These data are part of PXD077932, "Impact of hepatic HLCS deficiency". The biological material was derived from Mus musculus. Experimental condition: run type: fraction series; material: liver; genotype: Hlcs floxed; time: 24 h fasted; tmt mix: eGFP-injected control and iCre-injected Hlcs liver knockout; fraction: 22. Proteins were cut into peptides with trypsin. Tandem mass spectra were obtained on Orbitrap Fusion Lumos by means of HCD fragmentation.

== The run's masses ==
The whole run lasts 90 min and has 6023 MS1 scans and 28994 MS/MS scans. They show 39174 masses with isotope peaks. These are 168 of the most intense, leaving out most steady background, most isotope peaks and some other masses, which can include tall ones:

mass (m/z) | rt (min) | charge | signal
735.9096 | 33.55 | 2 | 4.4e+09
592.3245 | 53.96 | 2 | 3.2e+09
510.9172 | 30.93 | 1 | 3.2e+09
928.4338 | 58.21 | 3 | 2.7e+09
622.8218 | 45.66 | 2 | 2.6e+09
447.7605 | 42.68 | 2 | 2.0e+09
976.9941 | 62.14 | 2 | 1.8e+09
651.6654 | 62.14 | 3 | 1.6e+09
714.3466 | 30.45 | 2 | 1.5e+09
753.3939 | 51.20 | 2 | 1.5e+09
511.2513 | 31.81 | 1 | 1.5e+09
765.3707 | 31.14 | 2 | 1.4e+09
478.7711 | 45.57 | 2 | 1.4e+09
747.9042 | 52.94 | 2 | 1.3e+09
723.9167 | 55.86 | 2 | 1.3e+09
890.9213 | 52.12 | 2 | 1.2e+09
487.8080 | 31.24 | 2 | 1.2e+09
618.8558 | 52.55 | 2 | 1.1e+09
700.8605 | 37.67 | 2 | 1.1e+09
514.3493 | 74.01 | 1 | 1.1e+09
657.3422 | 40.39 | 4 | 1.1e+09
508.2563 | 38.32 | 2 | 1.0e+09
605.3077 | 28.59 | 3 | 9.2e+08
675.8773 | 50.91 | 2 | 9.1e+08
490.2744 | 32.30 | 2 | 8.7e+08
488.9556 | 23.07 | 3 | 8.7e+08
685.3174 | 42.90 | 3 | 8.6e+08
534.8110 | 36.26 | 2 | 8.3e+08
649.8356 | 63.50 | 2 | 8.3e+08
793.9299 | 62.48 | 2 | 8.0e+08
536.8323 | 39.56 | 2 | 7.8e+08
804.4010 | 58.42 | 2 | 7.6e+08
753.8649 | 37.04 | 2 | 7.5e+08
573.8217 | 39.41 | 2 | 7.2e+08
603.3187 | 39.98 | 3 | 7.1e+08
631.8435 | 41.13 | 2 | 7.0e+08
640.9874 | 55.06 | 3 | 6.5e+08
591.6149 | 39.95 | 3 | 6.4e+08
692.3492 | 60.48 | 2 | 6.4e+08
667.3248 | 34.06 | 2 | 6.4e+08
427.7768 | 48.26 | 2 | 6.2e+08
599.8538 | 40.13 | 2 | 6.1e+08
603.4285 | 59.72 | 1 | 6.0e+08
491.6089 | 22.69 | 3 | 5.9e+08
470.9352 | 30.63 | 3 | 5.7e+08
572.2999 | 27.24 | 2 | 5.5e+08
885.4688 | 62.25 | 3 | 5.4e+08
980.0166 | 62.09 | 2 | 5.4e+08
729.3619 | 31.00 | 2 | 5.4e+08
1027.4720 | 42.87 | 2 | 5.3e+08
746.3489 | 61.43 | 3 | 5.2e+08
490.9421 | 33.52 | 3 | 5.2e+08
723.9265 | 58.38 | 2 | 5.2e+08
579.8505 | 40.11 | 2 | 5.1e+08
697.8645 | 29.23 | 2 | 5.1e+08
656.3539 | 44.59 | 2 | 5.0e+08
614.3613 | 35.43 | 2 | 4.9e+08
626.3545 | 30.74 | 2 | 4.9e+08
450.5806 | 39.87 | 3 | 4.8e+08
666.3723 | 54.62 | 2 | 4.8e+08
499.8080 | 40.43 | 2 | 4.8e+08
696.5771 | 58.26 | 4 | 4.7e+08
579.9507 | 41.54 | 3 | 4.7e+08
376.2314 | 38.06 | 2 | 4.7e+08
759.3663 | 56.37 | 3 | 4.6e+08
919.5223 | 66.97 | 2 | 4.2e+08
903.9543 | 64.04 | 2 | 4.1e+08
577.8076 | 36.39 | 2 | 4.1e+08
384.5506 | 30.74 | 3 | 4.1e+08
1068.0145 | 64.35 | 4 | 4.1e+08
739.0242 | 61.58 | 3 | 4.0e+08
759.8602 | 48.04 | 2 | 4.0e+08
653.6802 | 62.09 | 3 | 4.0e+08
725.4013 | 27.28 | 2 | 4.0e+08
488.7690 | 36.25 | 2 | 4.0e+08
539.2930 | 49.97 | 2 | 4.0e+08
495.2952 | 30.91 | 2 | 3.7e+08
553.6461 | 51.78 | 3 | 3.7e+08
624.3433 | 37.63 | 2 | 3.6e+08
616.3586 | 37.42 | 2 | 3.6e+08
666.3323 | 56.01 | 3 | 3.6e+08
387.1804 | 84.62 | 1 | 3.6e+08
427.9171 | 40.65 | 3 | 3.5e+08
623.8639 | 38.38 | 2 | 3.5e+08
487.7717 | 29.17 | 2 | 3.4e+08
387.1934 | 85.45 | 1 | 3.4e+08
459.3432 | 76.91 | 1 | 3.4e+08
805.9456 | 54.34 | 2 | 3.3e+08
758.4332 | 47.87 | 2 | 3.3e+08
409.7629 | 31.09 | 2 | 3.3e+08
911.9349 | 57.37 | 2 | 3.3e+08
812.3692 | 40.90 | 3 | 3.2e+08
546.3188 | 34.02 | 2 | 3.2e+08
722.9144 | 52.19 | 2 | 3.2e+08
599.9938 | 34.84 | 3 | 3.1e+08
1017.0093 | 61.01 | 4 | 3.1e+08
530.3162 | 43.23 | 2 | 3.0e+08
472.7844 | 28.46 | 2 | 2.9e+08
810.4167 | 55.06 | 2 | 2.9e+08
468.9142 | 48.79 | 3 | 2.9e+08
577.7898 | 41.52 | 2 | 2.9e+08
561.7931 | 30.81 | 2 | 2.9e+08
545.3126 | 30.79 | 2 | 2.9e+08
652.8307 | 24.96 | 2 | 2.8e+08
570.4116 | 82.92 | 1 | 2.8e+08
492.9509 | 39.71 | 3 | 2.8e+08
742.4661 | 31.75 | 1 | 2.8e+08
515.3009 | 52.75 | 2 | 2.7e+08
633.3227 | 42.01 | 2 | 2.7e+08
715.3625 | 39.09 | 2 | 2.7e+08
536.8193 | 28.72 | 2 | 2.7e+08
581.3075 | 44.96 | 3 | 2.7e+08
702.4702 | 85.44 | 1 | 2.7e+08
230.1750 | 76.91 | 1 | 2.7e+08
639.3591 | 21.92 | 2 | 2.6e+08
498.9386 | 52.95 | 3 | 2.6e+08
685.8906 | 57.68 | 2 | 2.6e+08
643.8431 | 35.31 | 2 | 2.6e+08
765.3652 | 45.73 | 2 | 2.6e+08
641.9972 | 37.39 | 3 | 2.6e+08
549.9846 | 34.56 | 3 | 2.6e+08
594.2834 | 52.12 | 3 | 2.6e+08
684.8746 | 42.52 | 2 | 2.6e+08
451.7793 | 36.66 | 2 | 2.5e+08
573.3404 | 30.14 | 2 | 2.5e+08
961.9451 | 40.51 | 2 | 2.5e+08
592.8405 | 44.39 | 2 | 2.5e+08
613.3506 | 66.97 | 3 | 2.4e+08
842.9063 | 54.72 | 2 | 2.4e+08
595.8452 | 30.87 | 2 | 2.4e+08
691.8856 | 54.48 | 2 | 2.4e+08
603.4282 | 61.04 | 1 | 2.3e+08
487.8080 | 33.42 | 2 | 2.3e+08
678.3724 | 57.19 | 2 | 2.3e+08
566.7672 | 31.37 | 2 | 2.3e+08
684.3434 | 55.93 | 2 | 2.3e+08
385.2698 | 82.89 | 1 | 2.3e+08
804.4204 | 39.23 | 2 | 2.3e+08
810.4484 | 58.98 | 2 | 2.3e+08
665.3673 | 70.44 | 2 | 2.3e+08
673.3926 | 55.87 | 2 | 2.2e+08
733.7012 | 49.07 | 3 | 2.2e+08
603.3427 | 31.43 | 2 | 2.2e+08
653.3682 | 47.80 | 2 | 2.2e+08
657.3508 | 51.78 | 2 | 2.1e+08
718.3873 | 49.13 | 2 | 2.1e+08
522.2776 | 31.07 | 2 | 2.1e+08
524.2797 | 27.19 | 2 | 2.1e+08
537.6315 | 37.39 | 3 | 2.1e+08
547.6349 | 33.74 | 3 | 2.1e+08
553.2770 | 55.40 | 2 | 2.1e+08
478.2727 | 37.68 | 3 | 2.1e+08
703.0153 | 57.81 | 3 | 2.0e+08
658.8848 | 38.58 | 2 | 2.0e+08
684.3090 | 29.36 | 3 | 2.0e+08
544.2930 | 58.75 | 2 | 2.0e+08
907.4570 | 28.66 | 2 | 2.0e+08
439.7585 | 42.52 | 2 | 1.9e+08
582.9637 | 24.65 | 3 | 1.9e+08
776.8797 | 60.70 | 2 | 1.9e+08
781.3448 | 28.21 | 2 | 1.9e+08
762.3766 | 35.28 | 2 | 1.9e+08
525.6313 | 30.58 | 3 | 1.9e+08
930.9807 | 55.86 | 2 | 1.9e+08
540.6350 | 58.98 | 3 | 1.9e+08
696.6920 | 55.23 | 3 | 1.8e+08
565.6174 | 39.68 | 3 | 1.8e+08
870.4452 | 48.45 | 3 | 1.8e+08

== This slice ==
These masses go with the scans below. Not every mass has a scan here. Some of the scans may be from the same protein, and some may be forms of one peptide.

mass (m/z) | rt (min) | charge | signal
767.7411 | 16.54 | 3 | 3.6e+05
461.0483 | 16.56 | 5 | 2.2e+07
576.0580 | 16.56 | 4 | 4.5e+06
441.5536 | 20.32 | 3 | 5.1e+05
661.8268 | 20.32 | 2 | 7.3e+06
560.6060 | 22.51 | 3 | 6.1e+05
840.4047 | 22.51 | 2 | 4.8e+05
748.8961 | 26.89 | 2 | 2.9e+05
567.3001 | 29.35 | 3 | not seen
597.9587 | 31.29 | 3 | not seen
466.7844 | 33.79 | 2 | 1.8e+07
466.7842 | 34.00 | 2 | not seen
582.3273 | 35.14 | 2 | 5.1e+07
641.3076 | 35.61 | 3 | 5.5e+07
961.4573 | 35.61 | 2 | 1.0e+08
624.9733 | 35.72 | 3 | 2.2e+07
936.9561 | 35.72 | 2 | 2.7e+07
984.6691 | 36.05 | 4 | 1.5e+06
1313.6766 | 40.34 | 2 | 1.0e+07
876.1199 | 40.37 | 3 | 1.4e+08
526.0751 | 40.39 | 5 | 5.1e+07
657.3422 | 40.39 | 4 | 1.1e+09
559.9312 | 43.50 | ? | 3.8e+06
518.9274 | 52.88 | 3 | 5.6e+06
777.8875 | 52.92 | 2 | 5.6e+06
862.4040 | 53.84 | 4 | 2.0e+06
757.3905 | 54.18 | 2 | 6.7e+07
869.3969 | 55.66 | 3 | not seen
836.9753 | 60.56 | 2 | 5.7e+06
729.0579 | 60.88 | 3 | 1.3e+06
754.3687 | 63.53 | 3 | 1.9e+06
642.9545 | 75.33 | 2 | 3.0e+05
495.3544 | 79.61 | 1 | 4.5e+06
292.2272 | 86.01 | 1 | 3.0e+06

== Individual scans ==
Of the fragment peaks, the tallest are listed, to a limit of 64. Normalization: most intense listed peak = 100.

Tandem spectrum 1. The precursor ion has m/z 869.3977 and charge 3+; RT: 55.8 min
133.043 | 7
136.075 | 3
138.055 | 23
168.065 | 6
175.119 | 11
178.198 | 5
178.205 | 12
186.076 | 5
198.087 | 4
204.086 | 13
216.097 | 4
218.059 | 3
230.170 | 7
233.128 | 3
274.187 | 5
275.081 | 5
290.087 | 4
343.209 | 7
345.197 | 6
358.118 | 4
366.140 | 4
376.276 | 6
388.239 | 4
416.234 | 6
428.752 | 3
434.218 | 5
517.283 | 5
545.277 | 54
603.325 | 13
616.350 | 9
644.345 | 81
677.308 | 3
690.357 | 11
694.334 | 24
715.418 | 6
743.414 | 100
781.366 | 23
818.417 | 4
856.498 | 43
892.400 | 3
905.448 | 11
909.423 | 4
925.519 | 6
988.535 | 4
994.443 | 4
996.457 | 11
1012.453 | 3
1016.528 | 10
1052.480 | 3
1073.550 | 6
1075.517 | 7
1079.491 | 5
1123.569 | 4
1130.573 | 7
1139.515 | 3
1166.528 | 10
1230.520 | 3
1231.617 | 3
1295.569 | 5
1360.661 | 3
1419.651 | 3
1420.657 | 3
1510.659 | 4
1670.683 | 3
Putative IDs: unidentified

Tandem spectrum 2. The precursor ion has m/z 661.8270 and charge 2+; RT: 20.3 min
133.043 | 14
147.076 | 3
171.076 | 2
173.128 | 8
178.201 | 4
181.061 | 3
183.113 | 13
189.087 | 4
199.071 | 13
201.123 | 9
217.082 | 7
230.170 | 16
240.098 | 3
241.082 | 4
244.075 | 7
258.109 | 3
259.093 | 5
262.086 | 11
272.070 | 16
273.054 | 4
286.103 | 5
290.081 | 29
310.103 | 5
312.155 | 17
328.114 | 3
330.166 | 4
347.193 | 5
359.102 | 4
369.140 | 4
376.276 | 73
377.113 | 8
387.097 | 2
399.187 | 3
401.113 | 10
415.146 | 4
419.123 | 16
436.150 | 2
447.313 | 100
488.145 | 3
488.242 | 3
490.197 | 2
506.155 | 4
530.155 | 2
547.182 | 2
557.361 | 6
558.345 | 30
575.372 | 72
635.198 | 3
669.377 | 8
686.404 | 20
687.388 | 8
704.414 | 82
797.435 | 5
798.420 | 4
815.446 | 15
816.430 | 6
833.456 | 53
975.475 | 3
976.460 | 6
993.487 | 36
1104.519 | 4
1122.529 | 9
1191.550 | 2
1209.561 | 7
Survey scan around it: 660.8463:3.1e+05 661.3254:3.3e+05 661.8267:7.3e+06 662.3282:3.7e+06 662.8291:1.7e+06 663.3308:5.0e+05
Putative IDs: {"LSEC[Carbamidomethyl]EEQAK[TMT6plex]": "99%"}
Protein: Staphylococcal nuclease domain-containing protein 1 (Snd1, Q78PY7)
Ions assigned:
mz,ion
447.313,y2
704.414,y4
376.276,y1
575.372,y3
833.456,y5
993.487,y6
558.345,y3-NH3
290.081,int EC[Carbamidomethyl]
686.404,y4-H2O
312.155,b3-H2O
230.170,tag ion
419.123,int EC[Carbamidomethyl]E
272.070,int EC[Carbamidomethyl]-H2O
815.446,y5-H2O
133.043,immonium C(cam)
183.113,b2-H2O
199.071,int SE-H2O
262.086,int EC[Carbamidomethyl]-CO
401.113,int EC[Carbamidomethyl]E-H2O
1122.529,y7
201.123,b2
377.113,int SEC[Carbamidomethyl]
687.388,y4-NH3
173.128,a2
1209.561,y8
217.082,int SE
557.361,y3-H2O
816.430,y5-NH3
976.460,y6-NH3
259.093,int EE
330.166,b3
241.082,int EE-H2O
506.155,int SEC[Carbamidomethyl]E
1104.519,y7-H2O
189.087,int SE-CO
359.102,int SEC[Carbamidomethyl]-H2O
240.098,int EQ-H2O
975.475,y6-H2O
488.242,y6-H2O 2+
258.109,int EQ
547.182,int C[Carbamidomethyl]EEQ
490.197,b4
1191.550,y8-H2O

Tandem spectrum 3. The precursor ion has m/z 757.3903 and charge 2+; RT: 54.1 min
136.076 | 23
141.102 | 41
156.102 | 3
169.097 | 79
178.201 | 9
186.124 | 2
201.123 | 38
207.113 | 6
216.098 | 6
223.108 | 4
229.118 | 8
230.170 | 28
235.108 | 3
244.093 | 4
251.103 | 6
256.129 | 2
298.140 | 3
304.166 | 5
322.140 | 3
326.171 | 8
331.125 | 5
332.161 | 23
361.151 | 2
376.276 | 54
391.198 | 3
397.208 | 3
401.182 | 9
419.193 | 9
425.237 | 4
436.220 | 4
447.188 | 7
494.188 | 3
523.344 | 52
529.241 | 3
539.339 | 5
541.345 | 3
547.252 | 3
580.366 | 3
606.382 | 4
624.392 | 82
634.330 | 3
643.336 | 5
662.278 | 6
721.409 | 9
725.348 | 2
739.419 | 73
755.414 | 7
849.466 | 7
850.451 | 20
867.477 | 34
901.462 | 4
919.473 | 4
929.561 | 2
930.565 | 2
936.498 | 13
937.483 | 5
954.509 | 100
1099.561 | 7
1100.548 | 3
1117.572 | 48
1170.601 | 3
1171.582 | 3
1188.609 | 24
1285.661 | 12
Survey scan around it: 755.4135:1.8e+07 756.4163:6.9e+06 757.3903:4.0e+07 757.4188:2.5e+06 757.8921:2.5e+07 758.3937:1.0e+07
Putative IDs: {"DIPAYSQDTFK[TMT6plex]": "99%"}
Protein: Dolichyl-diphosphooligosaccharide--protein glycosyltransferase subunit 1 (Rpn1, Q91YQ5)
Ions assigned:
mz,ion
954.509,y6
624.392,y3
169.097,int PA
739.419,y4
376.276,y1
523.344,y2
1117.572,y7
141.102,int PA-CO
201.123,a2
867.477,y5
230.170,tag ion
1188.609,y8
136.076,immonium Y
332.161,int PAY
850.451,y5-NH3
936.498,y6-H2O
1285.661,y9
419.193,int PAYS
721.409,y4-H2O
229.118,b2
326.171,b3
849.466,y5-H2O
1099.561,y7-H2O
216.098,int SQ
662.278,int PAYSQD
251.103,int YS
207.113,int AY-CO
331.125,int SQD
937.483,y6-NH3
643.336,y9 2+
244.093,int QD
223.108,int YS-CO
606.382,y3-H2O
425.237,y5-H2O 2+
547.252,int PAYSQ
235.108,int AY
494.188,int YSQD
397.208,b4
1100.548,y7-NH3
1170.601,y8-H2O
322.140,int AYS
1171.582,y8-NH3
634.330,y9-H2O 2+

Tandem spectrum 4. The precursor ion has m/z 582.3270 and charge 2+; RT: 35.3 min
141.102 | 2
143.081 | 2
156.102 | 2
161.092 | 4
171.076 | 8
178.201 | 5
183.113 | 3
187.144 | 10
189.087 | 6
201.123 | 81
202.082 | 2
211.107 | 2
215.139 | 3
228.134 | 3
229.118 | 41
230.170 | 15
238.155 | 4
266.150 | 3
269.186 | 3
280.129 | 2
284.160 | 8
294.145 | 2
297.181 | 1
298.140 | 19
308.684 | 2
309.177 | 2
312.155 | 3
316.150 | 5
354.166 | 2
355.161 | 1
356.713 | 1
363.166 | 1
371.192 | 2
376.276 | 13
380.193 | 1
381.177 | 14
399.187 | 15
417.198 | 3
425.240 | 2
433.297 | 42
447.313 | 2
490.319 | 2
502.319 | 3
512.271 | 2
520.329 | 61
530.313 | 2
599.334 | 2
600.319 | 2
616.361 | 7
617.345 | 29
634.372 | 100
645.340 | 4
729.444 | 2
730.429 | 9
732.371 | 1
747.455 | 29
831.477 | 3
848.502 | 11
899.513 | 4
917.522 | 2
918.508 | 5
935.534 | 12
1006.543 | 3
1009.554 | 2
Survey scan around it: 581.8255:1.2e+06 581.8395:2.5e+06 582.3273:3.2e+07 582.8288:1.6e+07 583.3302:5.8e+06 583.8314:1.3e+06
Putative IDs: {"DISTLNSGK[TMT6plex]": "99%"}
Protein: Dolichyl-diphosphooligosaccharide--protein glycosyltransferase subunit 1 (Rpn1, Q91YQ5)
Ions assigned:
mz,ion
634.372,y4
201.123,a2
520.329,y3
433.297,y2
229.118,b2
747.455,y5
617.345,y4-NH3
298.140,b3-H2O
399.187,b4-H2O
230.170,tag ion
376.276,y1
935.534,y7
848.502,y6
187.144,int TL-CO
730.429,y5-NH3
171.076,int ST-H2O
616.361,y4-H2O
189.087,int ST
918.508,y7-NH3
316.150,b3
161.092,int ST-CO
417.198,b4
228.134,int LN
215.139,int TL
502.319,y3-H2O
831.477,y6-NH3
308.684,y4-H2O 2+
202.082,int NS
309.177,y4-NH3 2+
917.522,y7-H2O
729.444,y5-H2O
512.271,b5-H2O
211.107,b2-H2O

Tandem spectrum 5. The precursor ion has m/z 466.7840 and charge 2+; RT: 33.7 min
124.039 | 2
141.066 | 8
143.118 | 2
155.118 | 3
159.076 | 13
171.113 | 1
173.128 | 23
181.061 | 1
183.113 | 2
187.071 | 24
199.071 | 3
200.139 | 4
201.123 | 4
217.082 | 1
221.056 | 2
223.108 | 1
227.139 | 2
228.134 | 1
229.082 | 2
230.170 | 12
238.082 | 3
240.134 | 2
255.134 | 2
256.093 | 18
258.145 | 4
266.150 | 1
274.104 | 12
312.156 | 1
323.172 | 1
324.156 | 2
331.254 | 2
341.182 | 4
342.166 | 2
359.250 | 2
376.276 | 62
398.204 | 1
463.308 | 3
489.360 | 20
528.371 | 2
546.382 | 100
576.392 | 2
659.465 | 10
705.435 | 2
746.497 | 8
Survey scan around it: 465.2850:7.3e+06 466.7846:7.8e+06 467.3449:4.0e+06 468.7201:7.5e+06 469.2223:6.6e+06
Putative IDs: {"GESLGIK[TMT6plex]": "99%"}
Protein: Cysteine and glycine-rich protein 1 (Csrp1, P97315)
Ions assigned:
mz,ion
546.382,y3
376.276,y1
187.071,b2
173.128,int SL-CO
489.360,y2
256.093,b3-H2O
159.076,a2
230.170,tag ion
274.104,b3
659.465,y4
746.497,y5
201.123,int SL
258.145,int SLG
199.071,int ES-H2O
143.118,int LG-CO
183.113,int SL-H2O
359.250,y1-NH3
240.134,int SLG-H2O
528.371,y3-H2O
171.113,int LG
217.082,int ES

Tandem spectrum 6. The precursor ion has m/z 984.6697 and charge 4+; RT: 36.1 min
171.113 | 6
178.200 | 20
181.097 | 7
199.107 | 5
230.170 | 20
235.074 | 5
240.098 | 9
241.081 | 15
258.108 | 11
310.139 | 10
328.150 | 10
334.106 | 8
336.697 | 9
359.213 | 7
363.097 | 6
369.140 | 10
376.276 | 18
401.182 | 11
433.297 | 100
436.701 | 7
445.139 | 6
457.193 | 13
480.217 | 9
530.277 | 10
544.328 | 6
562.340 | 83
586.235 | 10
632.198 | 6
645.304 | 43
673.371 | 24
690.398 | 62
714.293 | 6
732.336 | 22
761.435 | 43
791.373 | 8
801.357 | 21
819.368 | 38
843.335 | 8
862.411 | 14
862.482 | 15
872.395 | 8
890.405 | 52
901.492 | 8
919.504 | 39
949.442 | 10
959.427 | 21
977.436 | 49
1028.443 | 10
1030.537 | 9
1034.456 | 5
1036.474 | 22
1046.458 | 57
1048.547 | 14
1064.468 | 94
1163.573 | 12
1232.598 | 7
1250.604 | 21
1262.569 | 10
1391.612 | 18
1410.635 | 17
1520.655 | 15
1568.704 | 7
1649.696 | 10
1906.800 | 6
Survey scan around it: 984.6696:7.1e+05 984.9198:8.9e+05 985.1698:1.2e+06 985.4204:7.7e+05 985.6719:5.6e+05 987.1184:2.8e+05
Putative IDs: {"[TMT6plex]-EGGGDSSASSPTEEEQEQGEM[Oxidation]SAC[Carbamidomethyl]SDEGTAQEGK[TMT6plex]": "99%"}
Protein: MARCKS-related protein (Marcksl1, P28667)
Ions assigned:
mz,ion
433.297,y2
1064.468,b10
562.340,y3
690.398,y4
1046.458,b10-H2O
890.405,b8
977.436,b9
645.304,b5
761.435,y5
919.504,y7
819.368,b7
673.371,y4-NH3
732.336,b6
1036.474,a10
959.427,b9-H2O
1250.604,y10
801.357,b7-H2O
230.170,tag ion
1391.612,b13
376.276,y1
1410.635,y11
1520.655,b14
862.482,y6
862.411,a8
1048.547,y8
457.193,int PTEE
1163.573,y9
258.108,int EQ
586.235,int PTEEE
1262.569,b12
530.277,b4
949.442,a9
310.139,int PTE-H2O
328.150,int PTE
1649.696,b15
336.697,y4-H2O 2+
240.098,int EQ-H2O
1030.537,y8-H2O
791.373,a7
901.492,y7-H2O
872.395,b8-H2O
334.106,int GEM[Oxidation]
181.097,int PT-H2O
1232.598,y10-H2O
359.213,b1
1568.704,y13
714.293,int PTEEEQ
544.328,y3-H2O
363.097,int C[Carbamidomethyl]SD
1906.800,b17
171.113,int PT-CO
199.107,int PT
235.074,int M[Oxidation]S

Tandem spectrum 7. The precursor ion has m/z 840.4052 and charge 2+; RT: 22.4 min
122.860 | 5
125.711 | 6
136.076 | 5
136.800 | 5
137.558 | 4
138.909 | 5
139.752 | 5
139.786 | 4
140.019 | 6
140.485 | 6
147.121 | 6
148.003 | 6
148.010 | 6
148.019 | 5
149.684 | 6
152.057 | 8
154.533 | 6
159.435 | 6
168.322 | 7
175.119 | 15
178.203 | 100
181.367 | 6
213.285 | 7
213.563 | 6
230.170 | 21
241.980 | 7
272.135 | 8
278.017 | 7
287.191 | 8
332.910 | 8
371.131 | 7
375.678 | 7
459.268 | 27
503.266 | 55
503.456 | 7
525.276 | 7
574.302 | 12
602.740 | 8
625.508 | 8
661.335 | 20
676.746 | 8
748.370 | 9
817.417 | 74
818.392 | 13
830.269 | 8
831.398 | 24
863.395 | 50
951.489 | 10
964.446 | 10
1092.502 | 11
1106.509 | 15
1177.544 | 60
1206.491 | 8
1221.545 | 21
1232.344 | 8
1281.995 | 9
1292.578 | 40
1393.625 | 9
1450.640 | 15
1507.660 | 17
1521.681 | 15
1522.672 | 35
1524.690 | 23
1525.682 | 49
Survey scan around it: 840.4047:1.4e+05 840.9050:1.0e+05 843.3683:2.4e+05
Putative IDs: {"[TMT6plex]-GTDASSDTQEAVNR": "99%"}
Protein: DNA-directed RNA polymerase I subunit RPA34 (Polr1g, Q76KJ5)
Ions assigned:
mz,ion
817.417,y7
1177.544,y11
503.266,b3
863.395,b7
1292.578,b11
459.268,y4
831.398,p-H2O 2+
1221.545,b10
230.170,tag ion
661.335,b5
175.119,y1
1106.509,y10
574.302,b4
1092.502,b9
964.446,b8
1393.625,y13
748.370,b6
272.135,y2-NH3
287.191,b1

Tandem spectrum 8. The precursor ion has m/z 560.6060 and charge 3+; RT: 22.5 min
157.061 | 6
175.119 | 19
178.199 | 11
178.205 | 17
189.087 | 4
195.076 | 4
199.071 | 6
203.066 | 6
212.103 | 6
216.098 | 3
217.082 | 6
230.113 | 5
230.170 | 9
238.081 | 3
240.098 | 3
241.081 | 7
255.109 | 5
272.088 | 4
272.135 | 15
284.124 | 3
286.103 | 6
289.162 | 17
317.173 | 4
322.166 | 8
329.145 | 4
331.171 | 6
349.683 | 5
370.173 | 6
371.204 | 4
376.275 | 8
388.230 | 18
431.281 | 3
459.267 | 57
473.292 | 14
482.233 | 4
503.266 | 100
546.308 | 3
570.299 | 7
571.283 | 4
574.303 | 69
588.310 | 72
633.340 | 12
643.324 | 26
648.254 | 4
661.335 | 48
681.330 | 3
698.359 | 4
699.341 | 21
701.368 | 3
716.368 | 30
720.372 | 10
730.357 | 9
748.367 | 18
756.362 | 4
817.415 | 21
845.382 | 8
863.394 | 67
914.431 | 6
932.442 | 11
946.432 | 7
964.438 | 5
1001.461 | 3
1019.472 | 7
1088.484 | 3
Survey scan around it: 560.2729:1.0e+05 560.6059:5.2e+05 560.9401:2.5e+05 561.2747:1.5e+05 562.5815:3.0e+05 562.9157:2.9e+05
Same neutral mass as scan 7, in a different charge state and at about the same time. Recurring here: that scan's b4, b5, b6, b7, b8, y1, y4 and y7.
Putative IDs: {"[TMT6plex]-GTDASSDTQEAVNR": "99%"}
Protein: DNA-directed RNA polymerase I subunit RPA34 (Polr1g, Q76KJ5)
Ions assigned:
mz,ion
503.266,b3
588.310,y5
574.303,b4
863.394,b7
459.267,y4
661.335,b5
716.368,y6
643.324,b5-H2O
817.415,y7
699.341,y6-NH3
175.119,y1
748.367,b6
388.230,y3
289.162,y2
272.135,y2-NH3
633.340,a5
932.442,y8
720.372,a6
230.170,tag ion
730.357,b6-H2O
845.382,b7-H2O
570.299,y5-H2O
946.432,b8-H2O
1019.472,y9
199.071,int TD-H2O
203.066,int SD
914.431,y8-H2O
212.103,int TQ-H2O
217.082,int TD
349.683,y6-H2O 2+
230.113,int TQ
964.438,b8
698.359,y6-H2O
329.145,int QEA
371.204,y3-NH3
571.283,y5-NH3
189.087,int TD-CO
546.308,a4
1001.461,y9-H2O

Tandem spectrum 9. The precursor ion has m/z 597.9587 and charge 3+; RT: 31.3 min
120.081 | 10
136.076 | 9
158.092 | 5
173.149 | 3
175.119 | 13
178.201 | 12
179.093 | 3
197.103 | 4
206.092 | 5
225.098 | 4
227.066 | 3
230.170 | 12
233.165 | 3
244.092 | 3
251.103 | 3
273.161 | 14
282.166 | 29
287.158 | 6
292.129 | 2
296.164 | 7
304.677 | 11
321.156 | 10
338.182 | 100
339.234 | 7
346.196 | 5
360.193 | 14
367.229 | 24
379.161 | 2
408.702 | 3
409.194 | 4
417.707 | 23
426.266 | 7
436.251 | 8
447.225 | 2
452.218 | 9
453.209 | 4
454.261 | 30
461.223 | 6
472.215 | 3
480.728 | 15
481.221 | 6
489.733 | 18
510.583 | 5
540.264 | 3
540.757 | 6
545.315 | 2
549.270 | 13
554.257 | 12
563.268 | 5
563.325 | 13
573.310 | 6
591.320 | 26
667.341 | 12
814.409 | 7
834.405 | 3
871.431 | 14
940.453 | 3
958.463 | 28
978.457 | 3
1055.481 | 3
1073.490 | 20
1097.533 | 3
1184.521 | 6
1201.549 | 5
Putative IDs: {"[TMT6plex]-HSHQDSGFITDYR": "99%"}
Protein: Aromatic-L-amino-acid decarboxylase (Ddc, O88533)
Ions assigned:
mz,ion
338.182,y2
454.261,b2
958.463,y8
591.320,b3
367.229,b1
417.707,b5 2+
1073.490,y9
489.733,b7 2+
480.728,b7-H2O 2+
871.431,y7
360.193,b4 2+
563.325,a3
175.119,y1
667.341,y5
230.170,tag ion
554.257,y4
120.081,immonium F
321.156,y2-NH3
452.218,b6-H2O 2+
136.076,immonium Y
436.251,b2-H2O
814.409,y6
339.234,a1
296.164,b3 2+
426.266,a2
287.158,b3-H2O 2+
573.310,b3-H2O
481.221,b7-NH3 2+
461.223,b6 2+
1184.521,y10-NH3
158.092,y1-NH3
563.268,b8 2+
1201.549,y10
453.209,y3
409.194,b5-NH3 2+
197.103,int SH-CO
225.098,int SH
834.405,b5
940.453,y8-H2O
244.092,int QD
978.457,b7
1055.481,y9-H2O
408.702,b5-H2O 2+
292.129,int SGF

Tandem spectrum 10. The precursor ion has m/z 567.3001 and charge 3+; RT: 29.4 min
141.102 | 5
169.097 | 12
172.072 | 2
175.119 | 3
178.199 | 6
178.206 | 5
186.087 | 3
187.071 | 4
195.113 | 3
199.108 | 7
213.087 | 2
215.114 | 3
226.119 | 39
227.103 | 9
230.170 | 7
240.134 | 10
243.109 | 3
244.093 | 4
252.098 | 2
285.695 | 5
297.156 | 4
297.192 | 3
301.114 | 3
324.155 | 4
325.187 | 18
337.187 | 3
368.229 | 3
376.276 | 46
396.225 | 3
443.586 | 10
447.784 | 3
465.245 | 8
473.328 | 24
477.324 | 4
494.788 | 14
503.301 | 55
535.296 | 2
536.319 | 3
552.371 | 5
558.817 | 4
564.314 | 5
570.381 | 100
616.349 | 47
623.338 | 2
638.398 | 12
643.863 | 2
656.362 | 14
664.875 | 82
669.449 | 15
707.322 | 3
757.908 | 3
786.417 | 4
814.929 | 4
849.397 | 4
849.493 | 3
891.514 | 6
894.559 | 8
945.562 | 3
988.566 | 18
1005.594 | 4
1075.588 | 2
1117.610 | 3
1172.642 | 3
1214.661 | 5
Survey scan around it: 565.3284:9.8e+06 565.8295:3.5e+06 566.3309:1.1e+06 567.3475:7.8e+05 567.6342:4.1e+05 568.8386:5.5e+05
Putative IDs: {"AGGGEPPEPGGRPVLGPR": "99%"}
Protein: Proteasome activator complex subunit 4 (Psme4, Q5SSW2)
Ions assigned:
mz,ion
664.875,y13 2+
503.301,y10 2+
616.349,y12 2+
988.566,y10-NH3
494.788,y10-NH3 2+
656.362,y13-NH3 2+
638.398,y6
227.103,int EP
199.108,int EP-CO
891.514,y9-NH3
1214.661,y12-NH3
187.071,int GE
244.093,int GGE
1005.594,y10
814.929,y17 2+
324.155,int EPP
786.417,y16 2+
558.817,y11-H2O 2+
243.109,b4
215.114,a4
757.908,y15 2+
175.119,y1
195.113,int PP
1117.610,y11-NH3
186.087,b3
301.114,int GGGE
172.072,int GGG

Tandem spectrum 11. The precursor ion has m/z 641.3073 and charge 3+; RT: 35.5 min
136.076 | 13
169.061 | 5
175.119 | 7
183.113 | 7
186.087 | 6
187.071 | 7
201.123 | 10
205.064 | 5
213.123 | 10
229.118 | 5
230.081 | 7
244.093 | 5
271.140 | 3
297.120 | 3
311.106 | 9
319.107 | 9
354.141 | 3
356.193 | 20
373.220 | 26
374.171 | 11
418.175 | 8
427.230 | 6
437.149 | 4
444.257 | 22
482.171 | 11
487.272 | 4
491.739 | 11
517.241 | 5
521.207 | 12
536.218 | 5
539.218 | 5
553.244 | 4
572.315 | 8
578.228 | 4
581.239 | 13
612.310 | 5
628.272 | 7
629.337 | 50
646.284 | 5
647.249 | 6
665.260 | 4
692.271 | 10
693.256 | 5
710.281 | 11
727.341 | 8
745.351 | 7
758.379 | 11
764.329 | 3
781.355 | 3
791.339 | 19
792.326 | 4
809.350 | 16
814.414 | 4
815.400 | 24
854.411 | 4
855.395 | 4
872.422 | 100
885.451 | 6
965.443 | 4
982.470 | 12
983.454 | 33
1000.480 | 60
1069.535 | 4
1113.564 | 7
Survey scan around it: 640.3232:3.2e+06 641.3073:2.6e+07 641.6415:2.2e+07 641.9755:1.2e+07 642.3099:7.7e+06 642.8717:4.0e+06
Putative IDs: {"EVYM[Oxidation]GNVIQGGEGQAPTR": "99%"}
Protein: Acetyl-CoA acetyltransferase, mitochondrial (Acat1, Q8QZT1)
Ions assigned:
mz,ion
872.422,y9
1000.480,y10
629.337,y6
983.454,y10-NH3
373.220,y3
815.400,y8
444.257,y4
356.193,y3-NH3
791.339,b7-H2O
809.350,b7
136.076,immonium Y
982.470,y10-H2O
521.207,b4-H2O
491.739,y10-H2O 2+
482.171,int YM[Oxidation]GN
758.379,y7
374.171,b3-H2O
710.281,b6
201.123,a2
692.271,b6-H2O
319.107,int M[Oxidation]GN
311.106,int YM[Oxidation]
418.175,int M[Oxidation]GNV
572.315,y5
175.119,y1
187.071,int GE
745.351,b7-CH4SO
1113.564,y11
427.230,y4-NH3
186.087,int QG
612.310,y6-NH3
244.093,int GGE
646.284,b6-CH4SO
693.256,b6-NH3
539.218,b4
169.061,int GE-H2O
229.118,b2
205.064,int M[Oxidation]G
792.326,b7-NH3
855.395,y9-NH3
578.228,b5-H2O
854.411,y9-H2O
271.140,int GNV
781.355,a7

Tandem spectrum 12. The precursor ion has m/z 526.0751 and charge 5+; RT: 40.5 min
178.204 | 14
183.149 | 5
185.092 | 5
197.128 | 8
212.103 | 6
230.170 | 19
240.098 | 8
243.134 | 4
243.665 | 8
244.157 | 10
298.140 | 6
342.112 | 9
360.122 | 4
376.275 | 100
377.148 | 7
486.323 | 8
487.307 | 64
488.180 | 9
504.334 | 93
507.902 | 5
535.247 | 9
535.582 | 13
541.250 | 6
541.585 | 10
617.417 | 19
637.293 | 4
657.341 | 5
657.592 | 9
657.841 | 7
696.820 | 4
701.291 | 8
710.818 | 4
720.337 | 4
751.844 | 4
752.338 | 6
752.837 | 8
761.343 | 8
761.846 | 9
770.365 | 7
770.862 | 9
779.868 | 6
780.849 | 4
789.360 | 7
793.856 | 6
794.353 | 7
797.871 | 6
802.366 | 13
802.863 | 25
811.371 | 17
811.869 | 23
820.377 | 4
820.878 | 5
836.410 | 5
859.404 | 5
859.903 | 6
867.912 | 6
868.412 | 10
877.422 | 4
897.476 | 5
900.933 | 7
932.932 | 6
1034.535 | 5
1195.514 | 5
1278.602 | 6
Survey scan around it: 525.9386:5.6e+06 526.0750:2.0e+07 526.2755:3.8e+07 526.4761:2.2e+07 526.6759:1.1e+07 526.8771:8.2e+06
Putative IDs: {"QTM[Oxidation]QVDEHARPQTTLEQLQK[TMT6plex]": "90%"}
Protein: 3-ketoacyl-CoA thiolase, mitochondrial (Acaa2, Q8BWT1)
Ions assigned:
mz,ion
376.275,y1
504.334,y2
487.307,y2-NH3
811.869,b14-NH3 2+
617.417,y3
230.170,tag ion
811.371,b14-H2O 2+
244.157,y2-NH3 2+
868.412,b15-NH3 2+
761.846,b13-NH3 2+ isotope
657.592,p 4+ isotope
488.180,b4-NH3
701.291,b6-H2O
486.323,y2-H2O
761.343,b13-NH3 2+
377.148,b3
657.841,p 4+ 2nd isotope
212.103,b2-H2O
932.932,b16-NH3 2+
867.912,b15-H2O 2+
820.878,b14 2+ isotope
657.341,p 4+
1195.514,b10-NH3
243.134,int LE
710.818,b12-NH3 2+
360.122,b3-NH3
820.377,b14 2+

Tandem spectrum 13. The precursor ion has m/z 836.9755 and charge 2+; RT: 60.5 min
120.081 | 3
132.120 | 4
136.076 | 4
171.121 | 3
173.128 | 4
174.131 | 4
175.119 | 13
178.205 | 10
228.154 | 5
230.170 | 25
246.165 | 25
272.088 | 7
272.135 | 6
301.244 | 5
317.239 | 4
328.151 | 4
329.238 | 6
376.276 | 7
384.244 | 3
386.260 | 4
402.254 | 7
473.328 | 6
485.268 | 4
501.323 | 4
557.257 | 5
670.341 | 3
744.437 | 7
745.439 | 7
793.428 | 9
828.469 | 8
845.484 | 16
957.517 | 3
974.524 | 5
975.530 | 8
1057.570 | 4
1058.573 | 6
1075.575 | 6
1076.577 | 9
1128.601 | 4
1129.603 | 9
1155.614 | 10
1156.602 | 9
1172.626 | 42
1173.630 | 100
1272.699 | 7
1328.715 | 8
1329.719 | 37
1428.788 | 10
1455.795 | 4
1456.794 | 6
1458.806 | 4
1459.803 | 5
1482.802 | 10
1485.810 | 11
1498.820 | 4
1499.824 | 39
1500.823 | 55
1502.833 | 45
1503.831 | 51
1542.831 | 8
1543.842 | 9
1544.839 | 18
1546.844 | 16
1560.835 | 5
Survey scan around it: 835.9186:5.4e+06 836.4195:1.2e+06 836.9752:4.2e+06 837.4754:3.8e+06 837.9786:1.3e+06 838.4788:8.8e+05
Putative IDs: not identified

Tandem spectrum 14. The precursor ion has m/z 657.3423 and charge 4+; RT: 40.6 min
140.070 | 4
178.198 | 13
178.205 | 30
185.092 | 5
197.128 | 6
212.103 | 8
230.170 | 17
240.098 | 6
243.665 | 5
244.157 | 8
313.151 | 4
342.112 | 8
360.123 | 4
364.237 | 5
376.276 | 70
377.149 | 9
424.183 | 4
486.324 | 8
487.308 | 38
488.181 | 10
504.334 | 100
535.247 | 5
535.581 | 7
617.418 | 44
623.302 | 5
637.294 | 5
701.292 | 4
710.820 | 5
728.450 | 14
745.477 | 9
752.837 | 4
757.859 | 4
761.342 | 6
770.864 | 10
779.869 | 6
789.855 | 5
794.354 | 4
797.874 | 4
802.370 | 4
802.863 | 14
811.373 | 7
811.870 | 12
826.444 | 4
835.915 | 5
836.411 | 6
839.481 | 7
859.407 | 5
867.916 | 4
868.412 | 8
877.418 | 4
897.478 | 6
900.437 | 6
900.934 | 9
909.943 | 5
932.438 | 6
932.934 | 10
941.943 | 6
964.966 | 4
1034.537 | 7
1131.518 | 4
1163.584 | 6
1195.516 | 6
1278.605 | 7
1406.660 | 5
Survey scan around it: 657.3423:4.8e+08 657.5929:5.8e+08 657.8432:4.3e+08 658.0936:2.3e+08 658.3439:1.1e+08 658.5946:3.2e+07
Same neutral mass as scan 12, at another charge and at about the same time. Shared peaks include scan 12's b3, y1, y2 and y3.
Putative IDs: {"QTM[Oxidation]QVDEHARPQTTLEQLQK[TMT6plex]": "90%"}
Protein: 3-ketoacyl-CoA thiolase, mitochondrial (Acaa2, Q8BWT1)
Ions assigned:
mz,ion
504.334,y2
376.276,y1
617.418,y3
487.308,y2-NH3
230.170,tag ion
728.450,y4-NH3
811.870,b14-NH3 2+
488.181,b4-NH3
932.934,b16-NH3 2+
745.477,y4
377.149,b3
212.103,b2-H2O
244.157,y2-NH3 2+
868.412,b15-NH3 2+
486.324,y2-H2O
811.373,b14-H2O 2+
1195.516,b10-NH3
761.342,b13-NH3 2+
932.438,b16-H2O 2+
710.820,b12-NH3 2+
701.292,b6-H2O
360.123,b3-NH3
313.151,b3-CH4SO
867.916,b15-H2O 2+

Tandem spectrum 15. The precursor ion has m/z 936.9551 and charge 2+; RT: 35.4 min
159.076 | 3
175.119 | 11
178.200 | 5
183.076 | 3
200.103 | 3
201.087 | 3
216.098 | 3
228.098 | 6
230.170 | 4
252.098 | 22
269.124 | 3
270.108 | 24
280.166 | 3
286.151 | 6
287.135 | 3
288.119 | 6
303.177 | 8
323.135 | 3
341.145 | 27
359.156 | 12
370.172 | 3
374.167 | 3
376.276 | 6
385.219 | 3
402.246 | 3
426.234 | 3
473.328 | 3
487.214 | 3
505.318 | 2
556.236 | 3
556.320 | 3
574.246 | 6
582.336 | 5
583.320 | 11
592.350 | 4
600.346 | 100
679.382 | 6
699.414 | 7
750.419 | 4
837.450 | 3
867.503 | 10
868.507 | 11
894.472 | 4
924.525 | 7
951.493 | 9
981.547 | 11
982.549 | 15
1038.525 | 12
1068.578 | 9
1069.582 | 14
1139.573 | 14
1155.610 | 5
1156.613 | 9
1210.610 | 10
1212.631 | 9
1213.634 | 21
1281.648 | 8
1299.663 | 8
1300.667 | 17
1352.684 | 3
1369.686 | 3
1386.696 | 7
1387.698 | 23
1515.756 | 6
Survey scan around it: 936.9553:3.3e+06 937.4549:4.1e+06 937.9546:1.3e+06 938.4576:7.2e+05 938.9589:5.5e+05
Putative IDs: {"[Acetyl]-ASSAQSSGSSGGPAVPTVQR": "99%"}
Protein: Staphylococcal nuclease domain-containing protein 1 (Snd1, Q78PY7)
Ions assigned:
mz,ion
600.346,y5
341.145,b4-H2O
270.108,b3-H2O
359.156,b4
175.119,y1
981.547,y10
583.320,y5-NH3
868.507,y8 isotope
867.503,y8
1212.631,y13
1068.578,y11
303.177,y2
1299.663,y14
1281.648,y14-H2O
924.525,y9
1386.696,y15
699.414,y6
286.151,y2-NH3
288.119,b3
574.246,b6
1155.610,y12
582.336,y5-H2O
287.135,int SAQ
556.236,b6-H2O
402.246,y3
183.076,b2-H2O
200.103,int AQ
201.087,b2
269.124,int SAQ-H2O
159.076,int SA
374.167,int SSAQ
426.234,int PTVQ
385.219,y3-NH3
487.214,b5
216.098,int QS

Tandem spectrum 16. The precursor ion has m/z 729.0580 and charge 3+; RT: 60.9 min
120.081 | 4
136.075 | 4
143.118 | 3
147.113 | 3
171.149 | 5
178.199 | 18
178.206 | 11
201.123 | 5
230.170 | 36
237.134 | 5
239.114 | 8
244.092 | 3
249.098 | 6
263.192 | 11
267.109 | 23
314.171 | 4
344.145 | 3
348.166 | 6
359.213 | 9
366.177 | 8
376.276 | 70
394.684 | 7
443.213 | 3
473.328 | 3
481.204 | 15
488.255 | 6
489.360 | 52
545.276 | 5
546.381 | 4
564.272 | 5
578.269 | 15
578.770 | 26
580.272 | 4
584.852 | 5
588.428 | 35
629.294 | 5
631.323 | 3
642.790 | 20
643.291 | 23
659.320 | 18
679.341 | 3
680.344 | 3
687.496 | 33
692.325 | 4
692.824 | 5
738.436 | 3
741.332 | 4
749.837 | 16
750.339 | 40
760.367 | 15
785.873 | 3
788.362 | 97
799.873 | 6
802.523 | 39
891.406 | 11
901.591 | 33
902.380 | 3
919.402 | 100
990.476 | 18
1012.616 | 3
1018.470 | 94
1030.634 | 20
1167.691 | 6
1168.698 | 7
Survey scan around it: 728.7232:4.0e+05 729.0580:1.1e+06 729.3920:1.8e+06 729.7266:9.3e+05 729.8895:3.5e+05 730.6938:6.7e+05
Putative IDs: {"[TMT6plex]-EEGNEMVHEVDVVIK[TMT6plex]": "99%"}
Protein: Coagulation factor X (F10, O88947)
Ions assigned:
mz,ion
919.402,b6
788.362,b5
1018.470,b7
376.276,y1
489.360,y2
802.523,y5
230.170,tag ion
588.428,y3
687.496,y4
901.591,y6
267.109,int HE
643.291,b9 2+ isotope
642.790,b9 2+
1030.634,y7
659.320,b4
990.476,a7
749.837,b11 2+
578.269,b8 2+
481.204,int HEVD
760.367,a5
891.406,a6
359.213,b1
239.114,int HE-CO
366.177,int VHE
1168.698,y8 isotope
488.255,b2
348.166,int VHE-H2O
1167.691,y8
249.098,int HE-H2O
692.824,b10 2+ isotope
545.276,b3
237.134,int VH
314.171,int VDV
692.325,b10 2+
244.092,int NE
902.380,b6-NH3
344.145,int EVD
1012.616,y7-H2O
631.323,a4
443.213,int EVDV

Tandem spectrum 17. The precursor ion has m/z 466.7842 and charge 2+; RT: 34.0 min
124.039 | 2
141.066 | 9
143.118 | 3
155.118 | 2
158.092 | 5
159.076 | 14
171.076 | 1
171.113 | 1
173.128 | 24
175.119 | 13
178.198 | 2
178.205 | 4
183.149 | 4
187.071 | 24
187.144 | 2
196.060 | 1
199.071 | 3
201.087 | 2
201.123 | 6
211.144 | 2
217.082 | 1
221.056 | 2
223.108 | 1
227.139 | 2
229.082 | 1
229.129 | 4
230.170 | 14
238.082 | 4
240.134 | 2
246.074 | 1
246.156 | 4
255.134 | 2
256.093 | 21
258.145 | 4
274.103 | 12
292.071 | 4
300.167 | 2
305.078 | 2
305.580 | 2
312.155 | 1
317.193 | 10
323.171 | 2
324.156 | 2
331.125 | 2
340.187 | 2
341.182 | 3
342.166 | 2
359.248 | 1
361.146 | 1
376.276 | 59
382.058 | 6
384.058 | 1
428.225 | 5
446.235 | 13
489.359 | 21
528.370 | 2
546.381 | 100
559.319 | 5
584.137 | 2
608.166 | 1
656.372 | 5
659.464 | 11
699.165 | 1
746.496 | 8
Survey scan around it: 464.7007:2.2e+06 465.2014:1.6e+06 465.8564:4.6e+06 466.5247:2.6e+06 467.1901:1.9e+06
The same precursor as scan 5 and at about the same time. Recurring here: scan 5's b2, b3, y1, y2, y3, y4 and y5.
Putative IDs: {"GESLGIK[TMT6plex]": "98%"}
Protein: Cysteine and glycine-rich protein 1 (Csrp1, P97315)
Ions assigned:
mz,ion
546.381,y3
376.276,y1
173.128,int SL-CO
187.071,b2
256.093,b3-H2O
489.359,y2
159.076,a2
230.170,tag ion
274.103,b3
659.464,y4
746.496,y5
201.123,int SL
258.145,int SLG
143.118,int LG-CO
199.071,int ES-H2O
240.134,int SLG-H2O
528.370,y3-H2O
171.113,int LG
217.082,int ES
359.248,y1-NH3

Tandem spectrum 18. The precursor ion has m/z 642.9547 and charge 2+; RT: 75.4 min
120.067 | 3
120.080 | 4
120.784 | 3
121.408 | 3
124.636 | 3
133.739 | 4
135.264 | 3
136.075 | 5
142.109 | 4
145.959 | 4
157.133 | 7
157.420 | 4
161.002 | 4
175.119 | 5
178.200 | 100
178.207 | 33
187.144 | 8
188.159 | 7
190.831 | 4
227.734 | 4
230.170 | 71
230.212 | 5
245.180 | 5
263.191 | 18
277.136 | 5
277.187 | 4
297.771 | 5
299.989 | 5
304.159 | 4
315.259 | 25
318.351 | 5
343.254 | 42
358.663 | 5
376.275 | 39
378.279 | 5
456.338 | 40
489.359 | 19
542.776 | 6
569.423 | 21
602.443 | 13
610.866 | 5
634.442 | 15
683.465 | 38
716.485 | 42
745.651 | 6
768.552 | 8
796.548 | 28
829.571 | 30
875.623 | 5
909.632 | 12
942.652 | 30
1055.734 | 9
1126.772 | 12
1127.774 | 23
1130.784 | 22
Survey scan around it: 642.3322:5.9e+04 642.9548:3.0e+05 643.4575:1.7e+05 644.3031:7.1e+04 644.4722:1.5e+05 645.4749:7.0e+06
Putative IDs: {"[TMT6plex]-LLINLLK[TMT6plex]": "75%", "[TMT6plex]-LLLNILK[TMT6plex]": "10%", "[TMT6plex]-LILNILK[TMT6plex]": "10%"}
The I/L forms fit the peaks equally well.
Protein: Proteasome activator complex subunit 4 (Psme4, Q5SSW2) (or a close relative)
Ions assigned, assuming the first:
mz,ion
230.170,tag ion
343.254,b1
716.485,y4
456.338,b2
376.275,y1
683.465,b4
829.571,y5
942.652,y6
796.548,b5
315.259,a1
569.423,b3
489.359,y2
634.442,p-NH3 2+
602.443,y3
909.632,b6
768.552,a5

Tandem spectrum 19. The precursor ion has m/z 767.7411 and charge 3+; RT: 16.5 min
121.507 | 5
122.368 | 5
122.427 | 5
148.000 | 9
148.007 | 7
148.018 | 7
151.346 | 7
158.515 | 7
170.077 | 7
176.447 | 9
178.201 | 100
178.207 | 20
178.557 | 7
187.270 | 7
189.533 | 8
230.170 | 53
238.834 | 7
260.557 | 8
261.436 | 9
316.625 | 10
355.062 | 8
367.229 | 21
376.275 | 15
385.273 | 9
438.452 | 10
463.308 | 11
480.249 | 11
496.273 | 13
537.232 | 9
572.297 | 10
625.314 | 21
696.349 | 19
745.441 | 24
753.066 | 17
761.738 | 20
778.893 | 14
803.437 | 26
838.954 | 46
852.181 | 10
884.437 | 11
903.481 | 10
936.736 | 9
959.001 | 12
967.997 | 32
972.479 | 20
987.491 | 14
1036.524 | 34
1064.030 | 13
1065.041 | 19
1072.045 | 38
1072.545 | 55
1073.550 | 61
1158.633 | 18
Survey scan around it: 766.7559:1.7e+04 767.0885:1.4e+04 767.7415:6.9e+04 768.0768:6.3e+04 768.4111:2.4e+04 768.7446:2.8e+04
Putative IDs: {"[TMT6plex]-HEEAPGHRPTTNPNASK[TMT6plex]": "99%"}
Protein: Cysteine and glycine-rich protein 1 (Csrp1, P97315)
Ions assigned:
mz,ion
230.170,tag ion
838.954,y14 2+
967.997,y16 2+
803.437,y13 2+
745.441,y5
367.229,b1
625.314,b3
761.738,p-H2O 3+
696.349,b4
1158.633,y9
376.275,y1
778.893,b12 2+
987.491,b7
496.273,b2
959.001,y16-H2O 2+
463.308,y2
884.437,b14 2+
572.297,b8 2+
903.481,y15 2+

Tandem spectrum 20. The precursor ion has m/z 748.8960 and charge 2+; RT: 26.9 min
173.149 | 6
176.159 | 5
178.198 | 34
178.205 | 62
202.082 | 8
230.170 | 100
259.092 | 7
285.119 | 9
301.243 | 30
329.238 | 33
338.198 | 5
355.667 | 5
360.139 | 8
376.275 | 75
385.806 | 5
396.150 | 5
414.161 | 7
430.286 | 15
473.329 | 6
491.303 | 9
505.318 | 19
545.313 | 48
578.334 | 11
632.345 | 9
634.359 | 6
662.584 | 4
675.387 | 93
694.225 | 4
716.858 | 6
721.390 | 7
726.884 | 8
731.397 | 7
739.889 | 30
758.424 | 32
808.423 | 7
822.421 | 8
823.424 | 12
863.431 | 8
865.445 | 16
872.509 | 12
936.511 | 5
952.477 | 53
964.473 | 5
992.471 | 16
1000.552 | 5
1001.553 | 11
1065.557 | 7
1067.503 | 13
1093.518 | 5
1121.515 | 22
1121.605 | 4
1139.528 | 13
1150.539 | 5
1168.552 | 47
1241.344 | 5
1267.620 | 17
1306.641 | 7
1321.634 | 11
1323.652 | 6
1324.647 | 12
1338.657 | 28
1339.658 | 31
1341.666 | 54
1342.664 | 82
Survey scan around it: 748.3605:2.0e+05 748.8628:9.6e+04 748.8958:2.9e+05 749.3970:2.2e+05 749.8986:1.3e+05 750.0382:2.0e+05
Putative IDs: {"[TMT6plex]-VTDSGSSEEK[TMT6plex]": "99%"}
Protein: Osteopontin (Spp1, P10923)
Ions assigned:
mz,ion
230.170,tag ion
376.275,y1
952.477,y7
545.313,b3
1168.552,y9
329.238,b1
739.889,p-H2O 2+
301.243,a1
1121.515,b9
505.318,y2
992.471,b8
865.445,y6
430.286,b2
1067.503,y8
632.345,b4
863.431,b7
808.423,y5
721.390,y4
634.359,y3
1093.518,a9
1150.539,y9-H2O
964.473,a8

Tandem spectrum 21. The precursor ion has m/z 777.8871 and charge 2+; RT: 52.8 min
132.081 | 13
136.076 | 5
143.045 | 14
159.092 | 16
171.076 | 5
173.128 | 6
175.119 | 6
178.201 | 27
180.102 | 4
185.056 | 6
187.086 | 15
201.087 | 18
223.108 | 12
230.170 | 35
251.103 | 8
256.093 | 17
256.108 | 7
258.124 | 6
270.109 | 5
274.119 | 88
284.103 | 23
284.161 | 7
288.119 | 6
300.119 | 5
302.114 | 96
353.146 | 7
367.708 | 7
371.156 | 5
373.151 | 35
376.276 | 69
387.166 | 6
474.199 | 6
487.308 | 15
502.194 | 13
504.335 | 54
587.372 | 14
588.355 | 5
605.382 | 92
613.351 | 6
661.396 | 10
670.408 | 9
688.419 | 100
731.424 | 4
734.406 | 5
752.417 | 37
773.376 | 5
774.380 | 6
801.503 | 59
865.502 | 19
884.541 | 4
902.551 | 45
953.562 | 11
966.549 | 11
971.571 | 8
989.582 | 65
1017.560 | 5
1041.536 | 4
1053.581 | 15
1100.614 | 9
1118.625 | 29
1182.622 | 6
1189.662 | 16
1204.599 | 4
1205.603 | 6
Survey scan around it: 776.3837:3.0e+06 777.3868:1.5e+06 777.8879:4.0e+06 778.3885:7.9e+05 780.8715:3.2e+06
Putative IDs: {"DWAESTLM[Oxidation]TQK[TMT6plex]": "99%"}
Protein: Coagulation factor X (F10, O88947)
Ions assigned:
mz,ion
688.419,y4-CH4SO
302.114,b2
605.382,y3
274.119,a2
376.276,y1
989.582,y7-CH4SO
801.503,y5-CH4SO
504.335,y2
902.551,y6-CH4SO
752.417,y4
373.151,b3
230.170,tag ion
1118.625,y8-CH4SO
284.103,b2-H2O
865.502,y5
201.087,int AE
159.092,immonium W
1189.662,y9-CH4SO
487.308,y2-NH3
1053.581,y7
587.372,y3-H2O
502.194,b4
966.549,y6
387.166,int WAE
1182.622,y8
258.124,int WA
474.199,a4
288.119,int AES
588.355,y3-NH3
734.406,y4-H2O
270.109,int AES-H2O

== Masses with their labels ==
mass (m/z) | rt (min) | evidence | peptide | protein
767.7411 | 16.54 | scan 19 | [TMT6plex]-HEEAPGHRPTTNPNASK[TMT6plex] | Csrp1
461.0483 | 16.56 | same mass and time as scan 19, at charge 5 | [TMT6plex]-HEEAPGHRPTTNPNASK[TMT6plex] | Csrp1
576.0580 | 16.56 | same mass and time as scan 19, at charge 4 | [TMT6plex]-HEEAPGHRPTTNPNASK[TMT6plex] | Csrp1
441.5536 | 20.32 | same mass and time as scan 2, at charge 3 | LSEC[Carbamidomethyl]EEQAK[TMT6plex] | Snd1
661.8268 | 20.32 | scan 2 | LSEC[Carbamidomethyl]EEQAK[TMT6plex] | Snd1
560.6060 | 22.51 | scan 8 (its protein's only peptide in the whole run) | [TMT6plex]-GTDASSDTQEAVNR | Polr1g (rests on one peptide)
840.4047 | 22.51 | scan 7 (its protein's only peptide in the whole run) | [TMT6plex]-GTDASSDTQEAVNR | Polr1g (rests on one peptide)
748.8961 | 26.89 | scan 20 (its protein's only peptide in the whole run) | [TMT6plex]-VTDSGSSEEK[TMT6plex] | Spp1 (rests on one peptide)
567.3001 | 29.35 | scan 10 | AGGGEPPEPGGRPVLGPR | Psme4
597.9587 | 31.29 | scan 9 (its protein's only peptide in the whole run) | [TMT6plex]-HSHQDSGFITDYR | Ddc (rests on one peptide)
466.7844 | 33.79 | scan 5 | GESLGIK[TMT6plex] | Csrp1
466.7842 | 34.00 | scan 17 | GESLGIK[TMT6plex] | Csrp1
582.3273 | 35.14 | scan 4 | DISTLNSGK[TMT6plex] | Rpn1
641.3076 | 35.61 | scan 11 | EVYM[Oxidation]GNVIQGGEGQAPTR | Acat1
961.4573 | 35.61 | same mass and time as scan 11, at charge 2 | EVYM[Oxidation]GNVIQGGEGQAPTR | Acat1
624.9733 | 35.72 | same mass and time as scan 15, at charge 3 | [Acetyl]-ASSAQSSGSSGGPAVPTVQR | Snd1
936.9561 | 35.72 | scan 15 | [Acetyl]-ASSAQSSGSSGGPAVPTVQR | Snd1
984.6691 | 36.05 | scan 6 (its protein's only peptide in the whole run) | [TMT6plex]-EGGGDSSASSPTEEEQEQGEM[Oxidation]SAC[Carbamidomethyl]SDEGTAQEGK[TMT6plex] | Marcksl1 (rests on one peptide)
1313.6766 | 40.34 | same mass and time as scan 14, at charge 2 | QTM[Oxidation]QVDEHARPQTTLEQLQK[TMT6plex] | Acaa2
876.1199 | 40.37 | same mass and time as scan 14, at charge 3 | QTM[Oxidation]QVDEHARPQTTLEQLQK[TMT6plex] | Acaa2
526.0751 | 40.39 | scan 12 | QTM[Oxidation]QVDEHARPQTTLEQLQK[TMT6plex] | Acaa2
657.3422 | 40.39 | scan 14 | QTM[Oxidation]QVDEHARPQTTLEQLQK[TMT6plex] | Acaa2
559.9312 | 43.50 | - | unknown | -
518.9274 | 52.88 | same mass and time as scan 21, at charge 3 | DWAESTLM[Oxidation]TQK[TMT6plex] | F10
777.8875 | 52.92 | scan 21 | DWAESTLM[Oxidation]TQK[TMT6plex] | F10
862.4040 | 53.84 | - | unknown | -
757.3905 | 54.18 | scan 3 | DIPAYSQDTFK[TMT6plex] | Rpn1
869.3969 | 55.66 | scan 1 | unknown | -
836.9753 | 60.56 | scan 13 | unknown | -
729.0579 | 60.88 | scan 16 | [TMT6plex]-EEGNEMVHEVDVVIK[TMT6plex] | F10
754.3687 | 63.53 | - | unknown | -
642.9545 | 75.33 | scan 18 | [TMT6plex]-LLINLLK[TMT6plex] (I or L uncertain) | Psme4 (or a close relative)
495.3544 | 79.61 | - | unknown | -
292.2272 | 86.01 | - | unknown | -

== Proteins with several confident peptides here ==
- Scans 2 and 15: 2 peptides of Staphylococcal nuclease domain-containing protein 1 (Snd1, Q78PY7). These scans cover residues 2-21 and 149-157 of its 910 residues.
- Scans 3 and 4: 2 peptides of Dolichyl-diphosphooligosaccharide--protein glycosyltransferase subunit 1 (Rpn1, Q91YQ5). These scans cover residues 206-216 and 509-517 of its 608 residues.
- Scans 5, 17 and 19: 2 peptides of Cysteine and glycine-rich protein 1 (Csrp1, P97315). These scans cover residues 85-108 of its 193 residues.
- Scans 10 and 18: 2 peptides of Proteasome activator complex subunit 4 (Psme4, Q5SSW2). These scans cover residues 7-24 and 122-128 of its 1843 residues. 1 of the peptides could also come from a close relative.
- Scans 16 and 21: 2 peptides of Coagulation factor X (F10, O88947). These scans cover residues 293-307 and 344-354 of its 481 residues.